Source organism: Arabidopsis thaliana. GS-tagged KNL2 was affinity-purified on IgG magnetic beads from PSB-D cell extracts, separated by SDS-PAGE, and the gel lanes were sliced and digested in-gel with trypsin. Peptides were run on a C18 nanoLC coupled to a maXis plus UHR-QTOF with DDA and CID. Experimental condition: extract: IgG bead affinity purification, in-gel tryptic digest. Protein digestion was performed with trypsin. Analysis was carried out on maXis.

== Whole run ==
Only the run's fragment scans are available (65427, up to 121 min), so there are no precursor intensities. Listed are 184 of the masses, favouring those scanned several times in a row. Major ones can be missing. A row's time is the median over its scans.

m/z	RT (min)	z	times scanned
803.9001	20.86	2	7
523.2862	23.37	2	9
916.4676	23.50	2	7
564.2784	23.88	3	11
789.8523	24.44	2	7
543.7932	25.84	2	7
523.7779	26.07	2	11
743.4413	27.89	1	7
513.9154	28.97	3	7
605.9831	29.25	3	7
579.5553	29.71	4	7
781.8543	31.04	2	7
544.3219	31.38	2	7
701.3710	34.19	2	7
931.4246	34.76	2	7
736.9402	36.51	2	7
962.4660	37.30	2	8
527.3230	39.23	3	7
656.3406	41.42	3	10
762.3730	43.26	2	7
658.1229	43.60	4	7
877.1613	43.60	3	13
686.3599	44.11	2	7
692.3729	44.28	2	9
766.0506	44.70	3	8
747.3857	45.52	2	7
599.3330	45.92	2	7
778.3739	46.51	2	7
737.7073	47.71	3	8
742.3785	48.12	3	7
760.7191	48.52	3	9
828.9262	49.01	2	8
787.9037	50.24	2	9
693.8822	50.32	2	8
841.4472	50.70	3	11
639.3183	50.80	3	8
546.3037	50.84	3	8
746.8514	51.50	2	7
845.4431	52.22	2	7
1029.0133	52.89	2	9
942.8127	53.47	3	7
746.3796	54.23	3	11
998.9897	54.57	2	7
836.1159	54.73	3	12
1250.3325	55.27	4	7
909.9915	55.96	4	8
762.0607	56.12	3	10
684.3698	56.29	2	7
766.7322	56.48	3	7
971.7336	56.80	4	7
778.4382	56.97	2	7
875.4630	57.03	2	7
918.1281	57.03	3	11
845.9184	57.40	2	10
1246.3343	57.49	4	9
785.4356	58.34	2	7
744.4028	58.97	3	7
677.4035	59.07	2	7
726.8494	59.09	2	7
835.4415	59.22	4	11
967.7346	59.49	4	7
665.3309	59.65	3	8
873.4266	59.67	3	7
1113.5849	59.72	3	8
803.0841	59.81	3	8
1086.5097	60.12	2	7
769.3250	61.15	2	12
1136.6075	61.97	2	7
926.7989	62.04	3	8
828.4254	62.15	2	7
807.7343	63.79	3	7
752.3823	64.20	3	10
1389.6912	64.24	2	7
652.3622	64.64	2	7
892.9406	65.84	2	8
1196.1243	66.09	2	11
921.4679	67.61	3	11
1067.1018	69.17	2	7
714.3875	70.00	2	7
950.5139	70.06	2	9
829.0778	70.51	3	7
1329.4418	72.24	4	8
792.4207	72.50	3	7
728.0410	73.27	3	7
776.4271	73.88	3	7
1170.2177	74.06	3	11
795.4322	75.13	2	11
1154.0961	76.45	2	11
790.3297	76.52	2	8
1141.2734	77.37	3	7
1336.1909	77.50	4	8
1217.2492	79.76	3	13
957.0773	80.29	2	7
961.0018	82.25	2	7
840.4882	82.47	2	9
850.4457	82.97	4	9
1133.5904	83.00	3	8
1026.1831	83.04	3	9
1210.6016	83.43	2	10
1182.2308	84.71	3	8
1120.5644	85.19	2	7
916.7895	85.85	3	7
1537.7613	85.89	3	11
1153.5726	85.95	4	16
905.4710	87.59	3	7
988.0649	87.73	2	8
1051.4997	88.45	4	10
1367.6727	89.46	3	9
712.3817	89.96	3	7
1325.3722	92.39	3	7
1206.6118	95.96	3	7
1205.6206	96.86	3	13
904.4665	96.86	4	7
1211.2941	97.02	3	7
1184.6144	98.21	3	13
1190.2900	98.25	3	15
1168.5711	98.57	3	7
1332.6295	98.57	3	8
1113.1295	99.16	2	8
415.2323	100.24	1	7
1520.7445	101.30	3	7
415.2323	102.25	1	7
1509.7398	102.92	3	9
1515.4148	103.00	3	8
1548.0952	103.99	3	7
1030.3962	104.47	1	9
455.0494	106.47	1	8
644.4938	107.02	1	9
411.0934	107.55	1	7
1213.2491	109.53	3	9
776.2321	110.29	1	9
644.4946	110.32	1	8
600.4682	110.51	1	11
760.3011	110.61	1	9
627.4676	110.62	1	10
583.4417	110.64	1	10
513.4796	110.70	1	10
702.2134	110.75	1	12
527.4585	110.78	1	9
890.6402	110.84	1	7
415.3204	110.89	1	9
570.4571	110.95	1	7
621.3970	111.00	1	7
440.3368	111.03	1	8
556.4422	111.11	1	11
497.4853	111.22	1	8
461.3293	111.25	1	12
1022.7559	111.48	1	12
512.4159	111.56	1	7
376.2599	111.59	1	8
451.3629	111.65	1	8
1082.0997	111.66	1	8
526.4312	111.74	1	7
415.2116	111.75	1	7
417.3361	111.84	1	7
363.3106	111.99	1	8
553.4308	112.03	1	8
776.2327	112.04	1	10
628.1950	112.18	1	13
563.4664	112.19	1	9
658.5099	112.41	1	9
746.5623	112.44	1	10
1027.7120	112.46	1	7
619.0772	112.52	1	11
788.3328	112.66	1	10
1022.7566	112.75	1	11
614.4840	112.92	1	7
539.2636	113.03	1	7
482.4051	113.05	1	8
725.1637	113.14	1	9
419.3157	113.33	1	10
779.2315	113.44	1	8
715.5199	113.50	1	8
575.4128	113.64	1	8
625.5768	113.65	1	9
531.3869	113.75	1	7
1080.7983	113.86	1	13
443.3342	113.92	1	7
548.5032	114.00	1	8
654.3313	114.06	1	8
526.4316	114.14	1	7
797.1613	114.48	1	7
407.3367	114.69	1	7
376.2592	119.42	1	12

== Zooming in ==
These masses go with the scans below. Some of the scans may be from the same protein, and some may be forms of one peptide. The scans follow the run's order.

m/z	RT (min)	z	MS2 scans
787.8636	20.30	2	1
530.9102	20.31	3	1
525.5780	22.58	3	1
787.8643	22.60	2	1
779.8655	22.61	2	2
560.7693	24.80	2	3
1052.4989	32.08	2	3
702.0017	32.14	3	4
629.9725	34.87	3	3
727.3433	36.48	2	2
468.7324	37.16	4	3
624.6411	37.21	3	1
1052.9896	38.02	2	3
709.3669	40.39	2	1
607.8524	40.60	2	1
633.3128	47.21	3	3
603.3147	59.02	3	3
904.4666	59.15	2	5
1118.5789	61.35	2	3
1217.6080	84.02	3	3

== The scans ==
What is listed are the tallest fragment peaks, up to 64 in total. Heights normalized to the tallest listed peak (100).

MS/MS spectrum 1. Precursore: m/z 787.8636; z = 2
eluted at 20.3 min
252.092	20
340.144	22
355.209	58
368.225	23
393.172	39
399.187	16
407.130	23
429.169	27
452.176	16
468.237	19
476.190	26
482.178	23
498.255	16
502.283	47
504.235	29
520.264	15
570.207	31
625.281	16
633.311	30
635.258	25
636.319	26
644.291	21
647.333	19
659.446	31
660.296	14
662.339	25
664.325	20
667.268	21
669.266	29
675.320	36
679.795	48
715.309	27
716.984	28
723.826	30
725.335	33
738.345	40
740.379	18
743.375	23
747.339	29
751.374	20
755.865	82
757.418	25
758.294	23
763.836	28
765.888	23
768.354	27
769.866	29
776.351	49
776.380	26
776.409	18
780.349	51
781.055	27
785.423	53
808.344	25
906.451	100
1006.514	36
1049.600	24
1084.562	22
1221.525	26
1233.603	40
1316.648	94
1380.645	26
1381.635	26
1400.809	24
Hits:
* GHM[+15.9949]NNVSSVMFHAK	0.99
Fragment assignments:
355.209,y3 +HAK
502.283,y4 +F
633.311,y5 +M
906.451,y8 +SSV
1233.603,y11 +NNV
1380.645,y12 +M[+15.9949]
570.207,b5
669.266,b6 +V
1316.648,y12-CH4SO
755.865,prec-CH4SO 2+

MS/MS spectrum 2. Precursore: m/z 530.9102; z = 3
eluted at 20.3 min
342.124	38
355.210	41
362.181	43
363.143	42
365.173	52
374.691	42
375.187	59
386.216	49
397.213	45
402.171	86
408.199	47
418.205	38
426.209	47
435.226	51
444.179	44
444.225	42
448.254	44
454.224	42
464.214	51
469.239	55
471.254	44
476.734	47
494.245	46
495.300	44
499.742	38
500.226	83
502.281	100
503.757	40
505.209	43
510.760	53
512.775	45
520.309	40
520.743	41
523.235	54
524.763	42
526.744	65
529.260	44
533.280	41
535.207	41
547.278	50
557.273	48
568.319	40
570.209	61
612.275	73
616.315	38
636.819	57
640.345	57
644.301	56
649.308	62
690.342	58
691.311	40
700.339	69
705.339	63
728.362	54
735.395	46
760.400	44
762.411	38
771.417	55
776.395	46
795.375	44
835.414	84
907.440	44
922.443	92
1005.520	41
Compared with scan 1, this peptide measures about 16.00 Da heavier. Shared peaks include that scan's b5, y3 and y4. Moved by the same mass: scan 1's y5 to 649.308, y8 to 922.443.
Hits:
* GHM[+15.9949]NNVSSVM[+15.9949]FHAK	0.99
Fragment assignments:
355.210,y3 +HAK
502.281,y4 +F
649.308,y5 +M[+15.9949]
374.691,y6 2+ +V
835.414,y7 +S
418.205,y7 2+
922.443,y8 +S
342.124,b3 +GHM[+15.9949]
570.209,b5 +NN
771.417,y7-CH4SO

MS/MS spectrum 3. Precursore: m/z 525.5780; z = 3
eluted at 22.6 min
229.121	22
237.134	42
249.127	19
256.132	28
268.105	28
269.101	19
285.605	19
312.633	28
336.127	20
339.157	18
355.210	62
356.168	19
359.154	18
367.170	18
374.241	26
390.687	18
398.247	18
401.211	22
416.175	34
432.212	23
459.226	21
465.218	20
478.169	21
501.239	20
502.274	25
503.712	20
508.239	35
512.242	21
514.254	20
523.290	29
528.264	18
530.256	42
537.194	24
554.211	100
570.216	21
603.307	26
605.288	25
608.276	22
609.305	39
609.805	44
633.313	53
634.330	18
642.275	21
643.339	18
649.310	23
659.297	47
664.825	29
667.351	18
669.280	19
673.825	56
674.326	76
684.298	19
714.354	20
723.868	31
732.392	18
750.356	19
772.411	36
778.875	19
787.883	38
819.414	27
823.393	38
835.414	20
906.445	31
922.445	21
The same neutral mass as scan 1, at another charge, but 2 min later. The peaks in common include scan 1's b5, b6, y3, y4, y5 and y8.
Hits:
* GHM[+15.9949]NNVSSVMFHAK	0.95
* GHMNNVSSVM[+15.9949]FHAK	0.05
Too few site-determining ions to place the modification firmly.
Fragment assignments (best match):
355.210,y3 +HAK
502.274,y4 +F
633.313,y5 +M
732.392,y6 +V
819.414,y7 +S
906.445,y8 +S
570.216,b5
285.605,b5 2+
669.280,b6 +V
401.211,y7-H2O 2+
750.356,y13-H2O 2+

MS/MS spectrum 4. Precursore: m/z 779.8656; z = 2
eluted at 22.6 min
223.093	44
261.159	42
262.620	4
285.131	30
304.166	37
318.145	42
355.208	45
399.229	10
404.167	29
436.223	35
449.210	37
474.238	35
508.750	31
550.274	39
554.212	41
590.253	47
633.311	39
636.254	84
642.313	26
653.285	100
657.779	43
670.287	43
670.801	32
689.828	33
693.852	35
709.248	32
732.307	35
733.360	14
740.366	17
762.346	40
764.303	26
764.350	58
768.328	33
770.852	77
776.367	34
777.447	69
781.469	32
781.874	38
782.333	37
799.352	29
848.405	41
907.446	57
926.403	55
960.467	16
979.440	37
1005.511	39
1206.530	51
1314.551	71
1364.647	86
Against scan 3, the neutral mass is about 16.00 Da lighter. Recurring here: scan 3's y3 and y5. Moved by the same mass: that scan's b5 to 554.212, b6 to 653.285.
Hits:
* GHMNNVSSVMFHAK	0.90
Fragment assignments:
355.208,y3 +HAK
633.311,y5 +MF
1005.511,y9
1364.647,y12 +MNN
554.212,b5
653.285,b6 +V
926.403,b9 +SSV
636.254,b6-NH3
770.852,prec-H2O 2+
318.145,int. SVM

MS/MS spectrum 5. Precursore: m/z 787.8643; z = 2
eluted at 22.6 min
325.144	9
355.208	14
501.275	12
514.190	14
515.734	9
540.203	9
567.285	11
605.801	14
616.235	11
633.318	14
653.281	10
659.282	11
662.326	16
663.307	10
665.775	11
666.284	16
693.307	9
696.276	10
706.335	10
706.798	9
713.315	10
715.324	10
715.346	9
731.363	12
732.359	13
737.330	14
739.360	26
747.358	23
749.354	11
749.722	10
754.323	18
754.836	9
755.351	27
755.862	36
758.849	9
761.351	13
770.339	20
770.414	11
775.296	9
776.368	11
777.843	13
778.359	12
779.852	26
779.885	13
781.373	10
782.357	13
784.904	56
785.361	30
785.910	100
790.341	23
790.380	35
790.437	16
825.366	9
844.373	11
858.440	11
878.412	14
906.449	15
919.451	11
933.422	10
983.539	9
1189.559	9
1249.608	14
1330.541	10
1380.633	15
The same precursor as scan 1, but 2 min later. Recurring here: that scan's y3, y5, y8 and y12.
Hits:
* GHM[+15.9949]NNVSSVMFHAK	0.70
* GHMNNVSSVM[+15.9949]FHAK	0.20
Too few site-determining ions to place the modification firmly.
Fragment assignments (best match):
355.208,y3 +HAK
633.318,y5 +MF
906.449,y8 +SSV
1380.633,y12
715.346,y6-NH3
878.412,b9-CH4SO
755.862,prec-CH4SO 2+

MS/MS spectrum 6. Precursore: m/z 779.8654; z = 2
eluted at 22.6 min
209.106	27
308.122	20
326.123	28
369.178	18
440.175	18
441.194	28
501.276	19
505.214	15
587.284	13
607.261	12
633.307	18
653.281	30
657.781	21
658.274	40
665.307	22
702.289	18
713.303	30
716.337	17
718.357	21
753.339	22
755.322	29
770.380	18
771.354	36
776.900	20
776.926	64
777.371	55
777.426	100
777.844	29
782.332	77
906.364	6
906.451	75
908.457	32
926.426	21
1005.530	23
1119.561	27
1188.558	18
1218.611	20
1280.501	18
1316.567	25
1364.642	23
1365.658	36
Same precursor as scan 4 and at about the same time. The peaks in common include scan 4's b6, y5, y9 and y12.
Hits:
* GHMNNVSSVMFHAK	0.90
Fragment assignments:
633.307,y5
906.451,y8 +SSV
1005.530,y9 +V
1119.561,y10 +N
1364.642,y12 +MN
326.123,b3 +GHM
440.175,b4 +N
653.281,b6 +NV
926.426,b9 +SSV
308.122,b3-H2O
771.354,prec-NH3 2+

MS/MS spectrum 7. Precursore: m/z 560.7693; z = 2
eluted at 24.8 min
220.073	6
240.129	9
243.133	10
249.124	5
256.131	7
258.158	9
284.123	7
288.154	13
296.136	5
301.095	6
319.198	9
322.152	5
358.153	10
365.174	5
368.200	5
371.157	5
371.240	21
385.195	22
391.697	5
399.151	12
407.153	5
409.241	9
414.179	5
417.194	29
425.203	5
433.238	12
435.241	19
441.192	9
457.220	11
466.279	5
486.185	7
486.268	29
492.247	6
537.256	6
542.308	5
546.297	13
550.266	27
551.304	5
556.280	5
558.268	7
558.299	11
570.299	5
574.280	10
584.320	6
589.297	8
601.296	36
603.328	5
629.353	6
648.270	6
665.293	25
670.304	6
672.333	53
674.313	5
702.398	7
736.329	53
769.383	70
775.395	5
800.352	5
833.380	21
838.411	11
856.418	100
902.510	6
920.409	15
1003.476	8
Hits:
* TVSPADDIM[+15.9949]R	0.99
Fragment assignments:
322.152,y2 +M[+15.9949]R
435.241,y3 +I
550.266,y4 +D
665.293,y5 +D
736.329,y6 +A
833.380,y7 +P
417.194,y7 2+
920.409,y8 +S
288.154,b3 +TVS
258.158,y2-CH4SO
371.240,y3-CH4SO
486.268,y4-CH4SO
601.296,y5-CH4SO
648.270,y5-NH3
672.333,y6-CH4SO
769.383,y7-CH4SO
385.195,y7-CH4SO 2+
856.418,y8-CH4SO
284.123,int. PAD
371.157,int. SPAD
399.151,int. PADD

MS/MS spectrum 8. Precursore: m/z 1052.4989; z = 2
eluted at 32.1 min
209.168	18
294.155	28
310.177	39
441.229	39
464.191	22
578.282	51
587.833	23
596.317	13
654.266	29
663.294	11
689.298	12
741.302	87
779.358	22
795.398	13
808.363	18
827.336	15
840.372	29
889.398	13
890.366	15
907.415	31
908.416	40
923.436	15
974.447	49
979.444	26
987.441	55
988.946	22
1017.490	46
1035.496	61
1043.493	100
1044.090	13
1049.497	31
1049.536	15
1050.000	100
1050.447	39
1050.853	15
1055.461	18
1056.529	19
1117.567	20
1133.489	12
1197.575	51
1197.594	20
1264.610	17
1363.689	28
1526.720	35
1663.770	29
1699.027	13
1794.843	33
Hits:
* GVHFHNSQPLFVSGGDDYK	0.99
Fragment assignments:
310.177,y2 +YK
654.266,y6
741.302,y7 +S
840.372,y8 +V
987.441,y9 +F
1197.575,y11 +PL
1526.720,y14 +NSQ
1663.770,y15 +H
974.447,y17 2+ +HF
294.155,b3 +GVH
441.229,b4 +F
578.282,b5 +H
779.358,b7 +NS
907.415,b8 +Q
1117.567,b10 +PL
1264.610,b11 +F
1363.689,b12 +V
979.444,b18 2+
889.398,b8-H2O
1043.493,prec-H2O 2+

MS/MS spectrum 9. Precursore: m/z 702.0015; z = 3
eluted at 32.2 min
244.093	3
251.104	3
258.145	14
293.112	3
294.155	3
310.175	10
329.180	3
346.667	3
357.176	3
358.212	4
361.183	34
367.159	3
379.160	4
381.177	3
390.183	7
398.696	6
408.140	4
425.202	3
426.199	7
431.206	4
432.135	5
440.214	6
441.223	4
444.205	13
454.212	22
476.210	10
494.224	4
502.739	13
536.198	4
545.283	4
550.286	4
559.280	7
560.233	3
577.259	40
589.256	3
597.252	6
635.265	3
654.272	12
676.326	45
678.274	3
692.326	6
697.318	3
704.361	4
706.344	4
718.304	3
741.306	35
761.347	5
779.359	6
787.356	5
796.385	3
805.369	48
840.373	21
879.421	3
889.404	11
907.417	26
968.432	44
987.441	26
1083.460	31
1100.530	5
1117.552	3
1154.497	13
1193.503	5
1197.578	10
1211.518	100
The same neutral mass as scan 8, in a different charge state and at about the same time. The peaks in common include scan 8's b8, b10, y2, y6, y7, y8, y9 and y11.
Hits:
* GVHFHNSQPLFVSGGDDYK	0.99
Fragment assignments:
310.175,y2 +YK
425.202,y3 +D
597.252,y5 +GD
654.272,y6 +G
741.306,y7 +S
840.373,y8 +V
987.441,y9 +F
494.224,y9 2+
1100.530,y10 +L
1197.578,y11 +P
294.155,b3 +GVH
441.223,b4 +F
692.326,b6 +HN
346.667,b6 2+
779.359,b7 +S
390.183,b7 2+
907.417,b8 +Q
454.212,b8 2+
502.739,b9 2+ +P
1117.552,b10 +L
559.280,b10 2+
761.347,b7-H2O
381.177,b7-H2O 2+
889.404,b8-H2O
879.421,a8
358.212,int. PLF

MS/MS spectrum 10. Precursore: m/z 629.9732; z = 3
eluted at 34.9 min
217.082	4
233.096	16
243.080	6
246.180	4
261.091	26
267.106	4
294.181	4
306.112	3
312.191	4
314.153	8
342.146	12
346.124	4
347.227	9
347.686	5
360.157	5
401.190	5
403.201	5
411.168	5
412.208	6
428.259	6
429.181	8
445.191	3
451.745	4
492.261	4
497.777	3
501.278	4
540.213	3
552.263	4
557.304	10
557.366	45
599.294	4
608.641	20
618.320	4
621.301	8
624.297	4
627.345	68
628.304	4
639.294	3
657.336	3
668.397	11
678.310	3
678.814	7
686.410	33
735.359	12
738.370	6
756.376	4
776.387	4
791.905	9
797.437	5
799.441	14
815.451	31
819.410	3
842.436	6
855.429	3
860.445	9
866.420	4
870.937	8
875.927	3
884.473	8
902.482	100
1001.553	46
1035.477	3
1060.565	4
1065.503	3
Hits:
* M[+15.9949]GTLIDRFDEHEGPVR	0.90
Fragment assignments:
428.259,y4
557.304,y5 +E
347.686,y6 2+ +H
412.208,y7 2+ +E
621.301,y10 2+ +RFD
678.814,y11 2+ +D
735.359,y12 2+ +I
791.905,y13 2+ +L
842.436,y14 2+ +T
870.937,y15 2+ +G
306.112,b3 +M[+15.9949]GT
1065.503,b9
403.201,y7-H2O 2+
401.190,b4-H2O
608.641,prec-CH4SO 3+
624.297,prec-NH3 3+

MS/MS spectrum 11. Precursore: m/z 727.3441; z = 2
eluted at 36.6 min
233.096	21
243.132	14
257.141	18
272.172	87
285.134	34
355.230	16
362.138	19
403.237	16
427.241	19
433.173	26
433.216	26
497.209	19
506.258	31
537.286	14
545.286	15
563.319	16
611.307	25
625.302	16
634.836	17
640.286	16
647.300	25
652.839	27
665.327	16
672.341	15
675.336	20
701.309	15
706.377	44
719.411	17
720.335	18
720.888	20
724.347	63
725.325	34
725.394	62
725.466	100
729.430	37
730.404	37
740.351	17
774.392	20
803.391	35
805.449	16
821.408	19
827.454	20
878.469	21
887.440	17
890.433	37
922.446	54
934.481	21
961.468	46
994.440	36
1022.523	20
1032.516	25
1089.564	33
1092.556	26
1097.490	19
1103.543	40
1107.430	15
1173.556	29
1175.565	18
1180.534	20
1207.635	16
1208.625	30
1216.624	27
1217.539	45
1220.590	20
Hits:
* TMEAVTDPYAVEK	0.90
Fragment assignments:
706.377,y6
821.408,y7 +D
922.446,y8 +T
1092.556,y10 +AV
611.307,y11 2+ +E
233.096,b2 +TM
362.138,b3 +E
433.173,b4 +A
803.391,y7-H2O

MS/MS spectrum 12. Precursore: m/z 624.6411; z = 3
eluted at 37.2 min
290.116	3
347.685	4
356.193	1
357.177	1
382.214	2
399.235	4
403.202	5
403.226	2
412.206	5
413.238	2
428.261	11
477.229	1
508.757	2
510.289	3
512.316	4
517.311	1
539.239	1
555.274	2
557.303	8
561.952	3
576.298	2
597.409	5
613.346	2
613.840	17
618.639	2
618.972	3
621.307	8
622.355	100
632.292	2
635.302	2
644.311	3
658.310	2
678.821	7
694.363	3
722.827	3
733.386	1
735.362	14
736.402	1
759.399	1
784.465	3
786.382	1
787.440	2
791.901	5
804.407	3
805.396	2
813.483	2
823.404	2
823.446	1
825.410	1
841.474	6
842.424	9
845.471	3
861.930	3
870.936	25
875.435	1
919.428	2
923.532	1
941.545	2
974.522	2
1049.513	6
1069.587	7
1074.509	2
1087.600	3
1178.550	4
Compared with scan 10, this peptide measures about 16.00 Da lighter. Shared peaks include scan 10's y6 2+, y7 2+, y10 2+, y11 2+, y12 2+, y13 2+, y14 2+ and y15 2+. Shifted by that mass: scan 10's b3 to 290.116, b9 to 1049.513.
Hits:
* MGTLIDRFDEHEGPVR	0.99
Fragment assignments:
428.261,y4
557.303,y5 +E
694.363,y6 +H
347.685,y6 2+
823.404,y7 +E
412.206,y7 2+
621.307,y10 2+ +RFD
678.821,y11 2+ +D
735.362,y12 2+ +I
791.901,y13 2+ +L
842.424,y14 2+ +T
561.952,y14 3+
870.936,y15 2+ +G
290.116,b3 +MGT
403.202,b4 +L
1049.513,b9
1178.550,b10 +E
658.310,b11 2+ +H
722.827,b12 2+ +E
805.396,y7-H2O
861.930,y15-H2O 2+
618.639,prec-H2O 3+
618.972,prec-NH3 3+

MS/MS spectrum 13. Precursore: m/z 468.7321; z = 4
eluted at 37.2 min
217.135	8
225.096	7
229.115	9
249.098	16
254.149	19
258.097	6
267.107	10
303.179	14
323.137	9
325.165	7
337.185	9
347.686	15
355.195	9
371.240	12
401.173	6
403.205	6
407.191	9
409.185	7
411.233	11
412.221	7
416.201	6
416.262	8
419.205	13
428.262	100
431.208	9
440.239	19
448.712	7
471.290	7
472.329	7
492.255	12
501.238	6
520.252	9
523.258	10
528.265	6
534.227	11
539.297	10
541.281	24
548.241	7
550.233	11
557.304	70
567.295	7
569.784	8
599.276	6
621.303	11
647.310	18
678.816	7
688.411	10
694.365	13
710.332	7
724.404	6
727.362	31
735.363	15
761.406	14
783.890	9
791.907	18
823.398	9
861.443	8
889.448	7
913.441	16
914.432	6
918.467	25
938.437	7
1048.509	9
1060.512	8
The same neutral mass as scan 12, in a different charge state and at about the same time. Recurring here: that scan's y5, y6, y6 2+, y7, y10 2+, y11 2+, y12 2+ and y13 2+.
Hits:
* MGTLIDRFDEHEGPVR	0.99
Fragment assignments:
371.240,y3 +PVR
428.262,y4 +G
557.304,y5 +E
694.365,y6 +H
347.686,y6 2+
823.398,y7 +E
938.437,y8 +D
621.303,y10 2+ +RF
678.816,y11 2+ +D
735.363,y12 2+ +I
791.907,y13 2+ +L
528.265,y13 3+
403.205,b4
501.238,b13 3+
411.233,y4-NH3
539.297,y5-H2O
254.149,int. GPV
419.205,int. DRF

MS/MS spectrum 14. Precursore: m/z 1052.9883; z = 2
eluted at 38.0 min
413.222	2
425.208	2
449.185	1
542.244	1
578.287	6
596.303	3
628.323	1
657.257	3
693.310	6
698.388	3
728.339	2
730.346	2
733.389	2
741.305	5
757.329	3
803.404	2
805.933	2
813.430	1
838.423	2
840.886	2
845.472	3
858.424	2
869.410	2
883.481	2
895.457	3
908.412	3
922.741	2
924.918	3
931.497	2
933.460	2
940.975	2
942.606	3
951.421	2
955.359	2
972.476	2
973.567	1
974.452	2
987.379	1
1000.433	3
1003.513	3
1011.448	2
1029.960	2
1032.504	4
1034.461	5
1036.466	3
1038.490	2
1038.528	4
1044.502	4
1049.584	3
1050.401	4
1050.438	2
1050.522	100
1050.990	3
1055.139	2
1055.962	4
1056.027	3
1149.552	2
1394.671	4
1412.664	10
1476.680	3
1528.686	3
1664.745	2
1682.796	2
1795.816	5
Relative to scan 8, this peptide measures about 0.98 Da heavier. Shared peaks include that scan's b5 and y7. Shifted by that mass: scan 8's b8 to 908.412, y15 to 1664.745.
Hits:
* GVHFHN[+0.9840]SQPLFVSGGDDYK	0.55
Fragment assignments:
425.208,y3 +DYK
741.305,y7
1412.664,y13
1664.745,y15 +HN[+0.9840]
578.287,b5
693.310,b6 +N[+0.9840]
908.412,b8 +SQ
840.886,b16 2+
1795.816,b17 +D
542.244,y10-NH3 2+
1394.671,y13-H2O

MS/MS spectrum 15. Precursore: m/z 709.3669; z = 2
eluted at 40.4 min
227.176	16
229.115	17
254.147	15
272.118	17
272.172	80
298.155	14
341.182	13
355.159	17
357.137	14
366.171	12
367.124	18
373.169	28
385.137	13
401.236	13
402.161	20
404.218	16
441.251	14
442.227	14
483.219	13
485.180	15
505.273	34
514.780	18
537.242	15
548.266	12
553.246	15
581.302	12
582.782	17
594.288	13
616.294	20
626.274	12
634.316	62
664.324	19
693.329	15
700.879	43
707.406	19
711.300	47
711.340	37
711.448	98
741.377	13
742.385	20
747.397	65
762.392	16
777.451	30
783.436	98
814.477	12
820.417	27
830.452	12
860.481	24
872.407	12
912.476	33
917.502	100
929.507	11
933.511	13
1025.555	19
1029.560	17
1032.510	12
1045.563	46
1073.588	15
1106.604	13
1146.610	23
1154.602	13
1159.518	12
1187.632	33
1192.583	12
Hits:
* GDVTQGLLETTQR	0.99
Fragment assignments:
404.218,y3 +TQR
505.273,y4 +T
634.316,y5 +E
747.397,y6 +L
860.481,y7 +L
917.502,y8 +G
1045.563,y9 +Q
1146.610,y10 +T
373.169,b4
616.294,y5-H2O
355.159,b4-H2O
483.219,b5-H2O

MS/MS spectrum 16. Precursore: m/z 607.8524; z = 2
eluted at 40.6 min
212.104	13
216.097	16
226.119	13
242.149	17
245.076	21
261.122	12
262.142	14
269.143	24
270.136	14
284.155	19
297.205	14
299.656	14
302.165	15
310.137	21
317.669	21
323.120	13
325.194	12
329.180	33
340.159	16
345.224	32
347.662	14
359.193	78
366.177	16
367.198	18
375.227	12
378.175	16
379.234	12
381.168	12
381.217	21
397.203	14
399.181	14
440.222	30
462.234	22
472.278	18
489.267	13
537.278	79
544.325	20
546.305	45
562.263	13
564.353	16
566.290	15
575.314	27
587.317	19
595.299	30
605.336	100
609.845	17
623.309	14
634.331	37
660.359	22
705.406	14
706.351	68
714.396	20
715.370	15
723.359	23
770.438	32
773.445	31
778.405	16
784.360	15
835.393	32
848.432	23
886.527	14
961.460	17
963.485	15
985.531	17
Hits:
* LSQILTSIPDK	0.90
Fragment assignments:
262.142,y2 +DK
359.193,y3 +P
472.278,y4 +I
660.359,y6 +TS
773.445,y7 +L
886.527,y8 +I
329.180,b3 +LSQ

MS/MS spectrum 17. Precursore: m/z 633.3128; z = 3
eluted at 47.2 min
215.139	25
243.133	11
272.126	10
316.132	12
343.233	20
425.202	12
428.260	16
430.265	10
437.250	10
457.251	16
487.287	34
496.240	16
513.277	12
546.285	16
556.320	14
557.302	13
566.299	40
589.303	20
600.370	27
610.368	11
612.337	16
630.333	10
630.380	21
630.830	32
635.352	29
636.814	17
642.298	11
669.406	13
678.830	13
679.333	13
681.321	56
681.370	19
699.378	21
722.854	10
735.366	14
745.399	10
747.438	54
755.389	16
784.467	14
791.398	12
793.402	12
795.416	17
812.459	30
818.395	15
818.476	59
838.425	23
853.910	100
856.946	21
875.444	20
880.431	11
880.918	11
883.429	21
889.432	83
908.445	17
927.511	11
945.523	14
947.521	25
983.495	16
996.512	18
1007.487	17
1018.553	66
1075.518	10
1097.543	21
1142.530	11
Hits:
* [+26.0157]-MGTLIDRFDEHEGPVR	0.35
Fragment assignments:
428.260,y4
557.302,y5 +E
735.366,y12 2+
316.132,b3 +[+26.0157]-MGT
1075.518,b9
795.416,b7-H2O

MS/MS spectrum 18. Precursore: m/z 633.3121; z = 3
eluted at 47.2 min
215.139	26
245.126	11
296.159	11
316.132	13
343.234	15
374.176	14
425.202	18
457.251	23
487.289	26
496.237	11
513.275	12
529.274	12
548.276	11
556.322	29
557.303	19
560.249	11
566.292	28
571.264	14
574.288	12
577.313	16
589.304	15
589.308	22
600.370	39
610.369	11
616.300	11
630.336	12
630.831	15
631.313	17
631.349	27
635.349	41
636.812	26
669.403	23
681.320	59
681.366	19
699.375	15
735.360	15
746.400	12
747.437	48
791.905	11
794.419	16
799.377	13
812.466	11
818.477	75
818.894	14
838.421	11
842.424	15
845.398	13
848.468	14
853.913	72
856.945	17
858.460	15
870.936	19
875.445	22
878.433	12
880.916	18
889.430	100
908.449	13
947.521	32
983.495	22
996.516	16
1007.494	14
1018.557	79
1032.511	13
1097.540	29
Hits:
* [+26.0157]-MGTLIDRFDEHEGPVR	0.40
Fragment assignments:
557.303,y5
735.360,y12 2+
791.905,y13 2+ +L
842.424,y14 2+ +T
870.936,y15 2+ +G
316.132,b3 +[+26.0157]-MGT

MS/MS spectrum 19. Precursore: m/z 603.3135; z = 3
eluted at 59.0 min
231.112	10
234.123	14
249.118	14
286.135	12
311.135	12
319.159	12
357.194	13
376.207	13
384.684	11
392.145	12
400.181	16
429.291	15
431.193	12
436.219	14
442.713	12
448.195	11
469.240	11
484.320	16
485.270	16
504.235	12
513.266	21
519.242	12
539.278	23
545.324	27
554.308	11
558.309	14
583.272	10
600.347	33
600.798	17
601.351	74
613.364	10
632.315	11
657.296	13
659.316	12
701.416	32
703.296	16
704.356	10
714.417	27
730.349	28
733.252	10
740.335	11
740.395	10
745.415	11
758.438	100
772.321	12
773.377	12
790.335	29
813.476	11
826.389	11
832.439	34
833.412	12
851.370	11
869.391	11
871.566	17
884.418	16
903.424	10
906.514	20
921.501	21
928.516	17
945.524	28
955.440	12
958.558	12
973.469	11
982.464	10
Hits:
* LTQMNSDLFGGVDAIVK	0.90
Fragment assignments:
545.324,y5
701.416,y7 +GV
758.438,y8 +G
790.335,b7
903.424,b8 +L
558.309,y11-H2O 2+
657.296,b6-H2O
772.321,b7-H2O

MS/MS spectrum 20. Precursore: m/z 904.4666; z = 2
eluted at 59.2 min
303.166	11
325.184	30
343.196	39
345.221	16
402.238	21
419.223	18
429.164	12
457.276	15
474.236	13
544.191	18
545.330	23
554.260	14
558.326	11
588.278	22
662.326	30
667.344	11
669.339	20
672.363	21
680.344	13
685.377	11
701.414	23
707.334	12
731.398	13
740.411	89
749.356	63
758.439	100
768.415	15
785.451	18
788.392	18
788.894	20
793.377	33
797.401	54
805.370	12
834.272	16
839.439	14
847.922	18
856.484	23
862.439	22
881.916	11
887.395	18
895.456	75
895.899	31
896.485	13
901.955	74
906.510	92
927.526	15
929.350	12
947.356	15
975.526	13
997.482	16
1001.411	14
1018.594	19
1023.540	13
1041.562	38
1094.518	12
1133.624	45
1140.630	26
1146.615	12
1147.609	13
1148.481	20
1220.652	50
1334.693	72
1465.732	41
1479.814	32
The same neutral mass as scan 19, in a different charge state and at about the same time. The peaks in common include scan 19's y5, y7 and y8.
Hits:
* LTQMNSDLFGGVDAIVK	0.99
Fragment assignments:
545.330,y5
701.414,y7 +GV
758.439,y8 +G
1018.594,y10 +LF
1133.624,y11 +D
1220.652,y12 +S
1334.693,y13 +N
1465.732,y14 +M
797.401,y15 2+ +Q
847.922,y16 2+ +T
343.196,b3 +LTQ
474.236,b4 +M
588.278,b5 +N
788.392,y15-H2O 2+
788.894,y15-NH3 2+
325.184,b3-H2O
895.456,prec-H2O 2+

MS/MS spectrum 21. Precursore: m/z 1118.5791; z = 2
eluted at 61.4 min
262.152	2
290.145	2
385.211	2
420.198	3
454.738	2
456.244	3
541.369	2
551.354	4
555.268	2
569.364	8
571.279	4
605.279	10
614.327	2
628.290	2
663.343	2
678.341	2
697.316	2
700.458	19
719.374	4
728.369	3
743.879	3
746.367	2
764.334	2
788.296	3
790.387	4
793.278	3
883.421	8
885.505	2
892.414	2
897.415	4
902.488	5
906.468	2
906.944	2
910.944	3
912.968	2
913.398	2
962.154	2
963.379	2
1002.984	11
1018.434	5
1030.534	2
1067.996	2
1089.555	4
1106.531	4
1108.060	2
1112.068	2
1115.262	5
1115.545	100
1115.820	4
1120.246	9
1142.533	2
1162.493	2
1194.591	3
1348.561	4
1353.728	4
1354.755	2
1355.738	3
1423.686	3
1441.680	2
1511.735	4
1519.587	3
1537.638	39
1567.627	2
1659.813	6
Hits:
* GVNWAAFHPTLPLIVSGADDR	0.60
Fragment assignments:
290.145,y2 +DR
1353.728,y13
746.367,b7
883.421,b8 +H
1194.591,b11 +PTL

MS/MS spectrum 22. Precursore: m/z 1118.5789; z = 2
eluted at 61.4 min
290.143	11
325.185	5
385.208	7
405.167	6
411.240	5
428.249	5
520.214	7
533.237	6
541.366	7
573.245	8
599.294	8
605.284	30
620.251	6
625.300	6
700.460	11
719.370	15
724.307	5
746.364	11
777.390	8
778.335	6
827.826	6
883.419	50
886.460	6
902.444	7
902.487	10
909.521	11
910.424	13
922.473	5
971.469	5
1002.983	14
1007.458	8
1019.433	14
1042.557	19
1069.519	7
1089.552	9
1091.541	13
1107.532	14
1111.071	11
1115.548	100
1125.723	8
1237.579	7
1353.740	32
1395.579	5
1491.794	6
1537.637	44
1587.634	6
Hits:
* GVNWAAFHPTLPLIVSGADDR	0.90
Fragment assignments:
290.143,y2 +DR
405.167,y3 +D
533.237,y5 +GA
1042.557,y10
1353.740,y13 +PTL
599.294,b6
746.364,b7 +F
883.419,b8 +H

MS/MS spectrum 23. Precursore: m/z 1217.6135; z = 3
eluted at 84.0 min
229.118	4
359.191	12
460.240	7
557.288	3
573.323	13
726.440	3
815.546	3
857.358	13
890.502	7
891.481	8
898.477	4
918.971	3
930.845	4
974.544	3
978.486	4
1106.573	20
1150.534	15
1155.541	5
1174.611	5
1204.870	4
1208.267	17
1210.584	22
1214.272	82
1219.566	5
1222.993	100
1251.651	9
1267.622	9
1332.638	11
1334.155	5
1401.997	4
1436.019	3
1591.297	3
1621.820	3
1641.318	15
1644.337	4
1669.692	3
Hits:
* SPTQEANEPPVPIYIVTDPFQLPADFLNPSPEK	0.60
Fragment assignments:
460.240,y4
557.288,y5 +P
857.358,b8
1150.534,b11 +PPV

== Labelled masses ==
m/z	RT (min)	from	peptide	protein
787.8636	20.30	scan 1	GHM[+15.9949]NNVSSVMFHAK	At1g62020 (or a close relative)
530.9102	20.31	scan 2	GHM[+15.9949]NNVSSVM[+15.9949]FHAK	At1g62020 (or a close relative)
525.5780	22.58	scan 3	GHM[+15.9949]NNVSSVMFHAK (site uncertain)	At1g62020 (or a close relative)
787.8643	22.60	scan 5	GHM[+15.9949]NNVSSVMFHAK (site uncertain)	At1g62020 (or a close relative)
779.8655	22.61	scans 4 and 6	GHMNNVSSVMFHAK	At1g62020 (or a close relative)
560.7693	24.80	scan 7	TVSPADDIM[+15.9949]R	At1g62020
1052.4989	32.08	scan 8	GVHFHNSQPLFVSGGDDYK	At1g62020 (or a close relative)
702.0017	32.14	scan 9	GVHFHNSQPLFVSGGDDYK	At1g62020 (or a close relative)
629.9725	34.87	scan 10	M[+15.9949]GTLIDRFDEHEGPVR	At1g62020 (or a close relative)
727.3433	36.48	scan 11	TMEAVTDPYAVEK	Embryo defective 2423 (F4JF17)
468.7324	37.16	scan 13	MGTLIDRFDEHEGPVR	At1g62020 (or a close relative)
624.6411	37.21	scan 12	MGTLIDRFDEHEGPVR	At1g62020 (or a close relative)
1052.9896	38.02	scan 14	GVHFHN[+0.9840]SQPLFVSGGDDYK (uncertain)	At1g62020 (or a close relative), if the peptide is right
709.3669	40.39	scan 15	GDVTQGLLETTQR	Embryo defective 2423 (F4JF17)
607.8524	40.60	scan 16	LSQILTSIPDK	Embryo defective 2423 (F4JF17)
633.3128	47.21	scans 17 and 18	[+26.0157]-MGTLIDRFDEHEGPVR (only a guess)	At1g62020 (or a close relative), if the peptide is right
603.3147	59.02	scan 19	LTQMNSDLFGGVDAIVK	At1g62020
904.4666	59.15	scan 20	LTQMNSDLFGGVDAIVK	At1g62020
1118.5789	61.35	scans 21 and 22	GVNWAAFHPTLPLIVSGADDR	At1g62020
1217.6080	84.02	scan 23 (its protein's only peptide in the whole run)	SPTQEANEPPVPIYIVTDPFQLPADFLNPSPEK (uncertain)	3'-5' exonuclease domain-containing protein / K homology domain-containing protein / KH domain-containing protein (A0A654EXC5), if the peptide is right (rests on one peptide)

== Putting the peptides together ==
- Scans 1, 2, 3, 4, 5, 6, 7, 8, 9, 10, 12, 13, 19, 20 and 22: 6 peptides of Coatomer subunit alpha-1 (At1g62020, Q94A40). These scans cover residues 40-74, 171-197, 206-226 and 246-259 of its 1216 residues. 3 of the peptides could also come from a close relative. Scans 14, 17, 18 and 21 may belong here too.
- Scans 11, 15 and 16: 3 peptides of Embryo defective 2423 (EMB2423, F4JF17). These scans cover residues 197-207, 308-320 and 402-414 of its 1027 residues.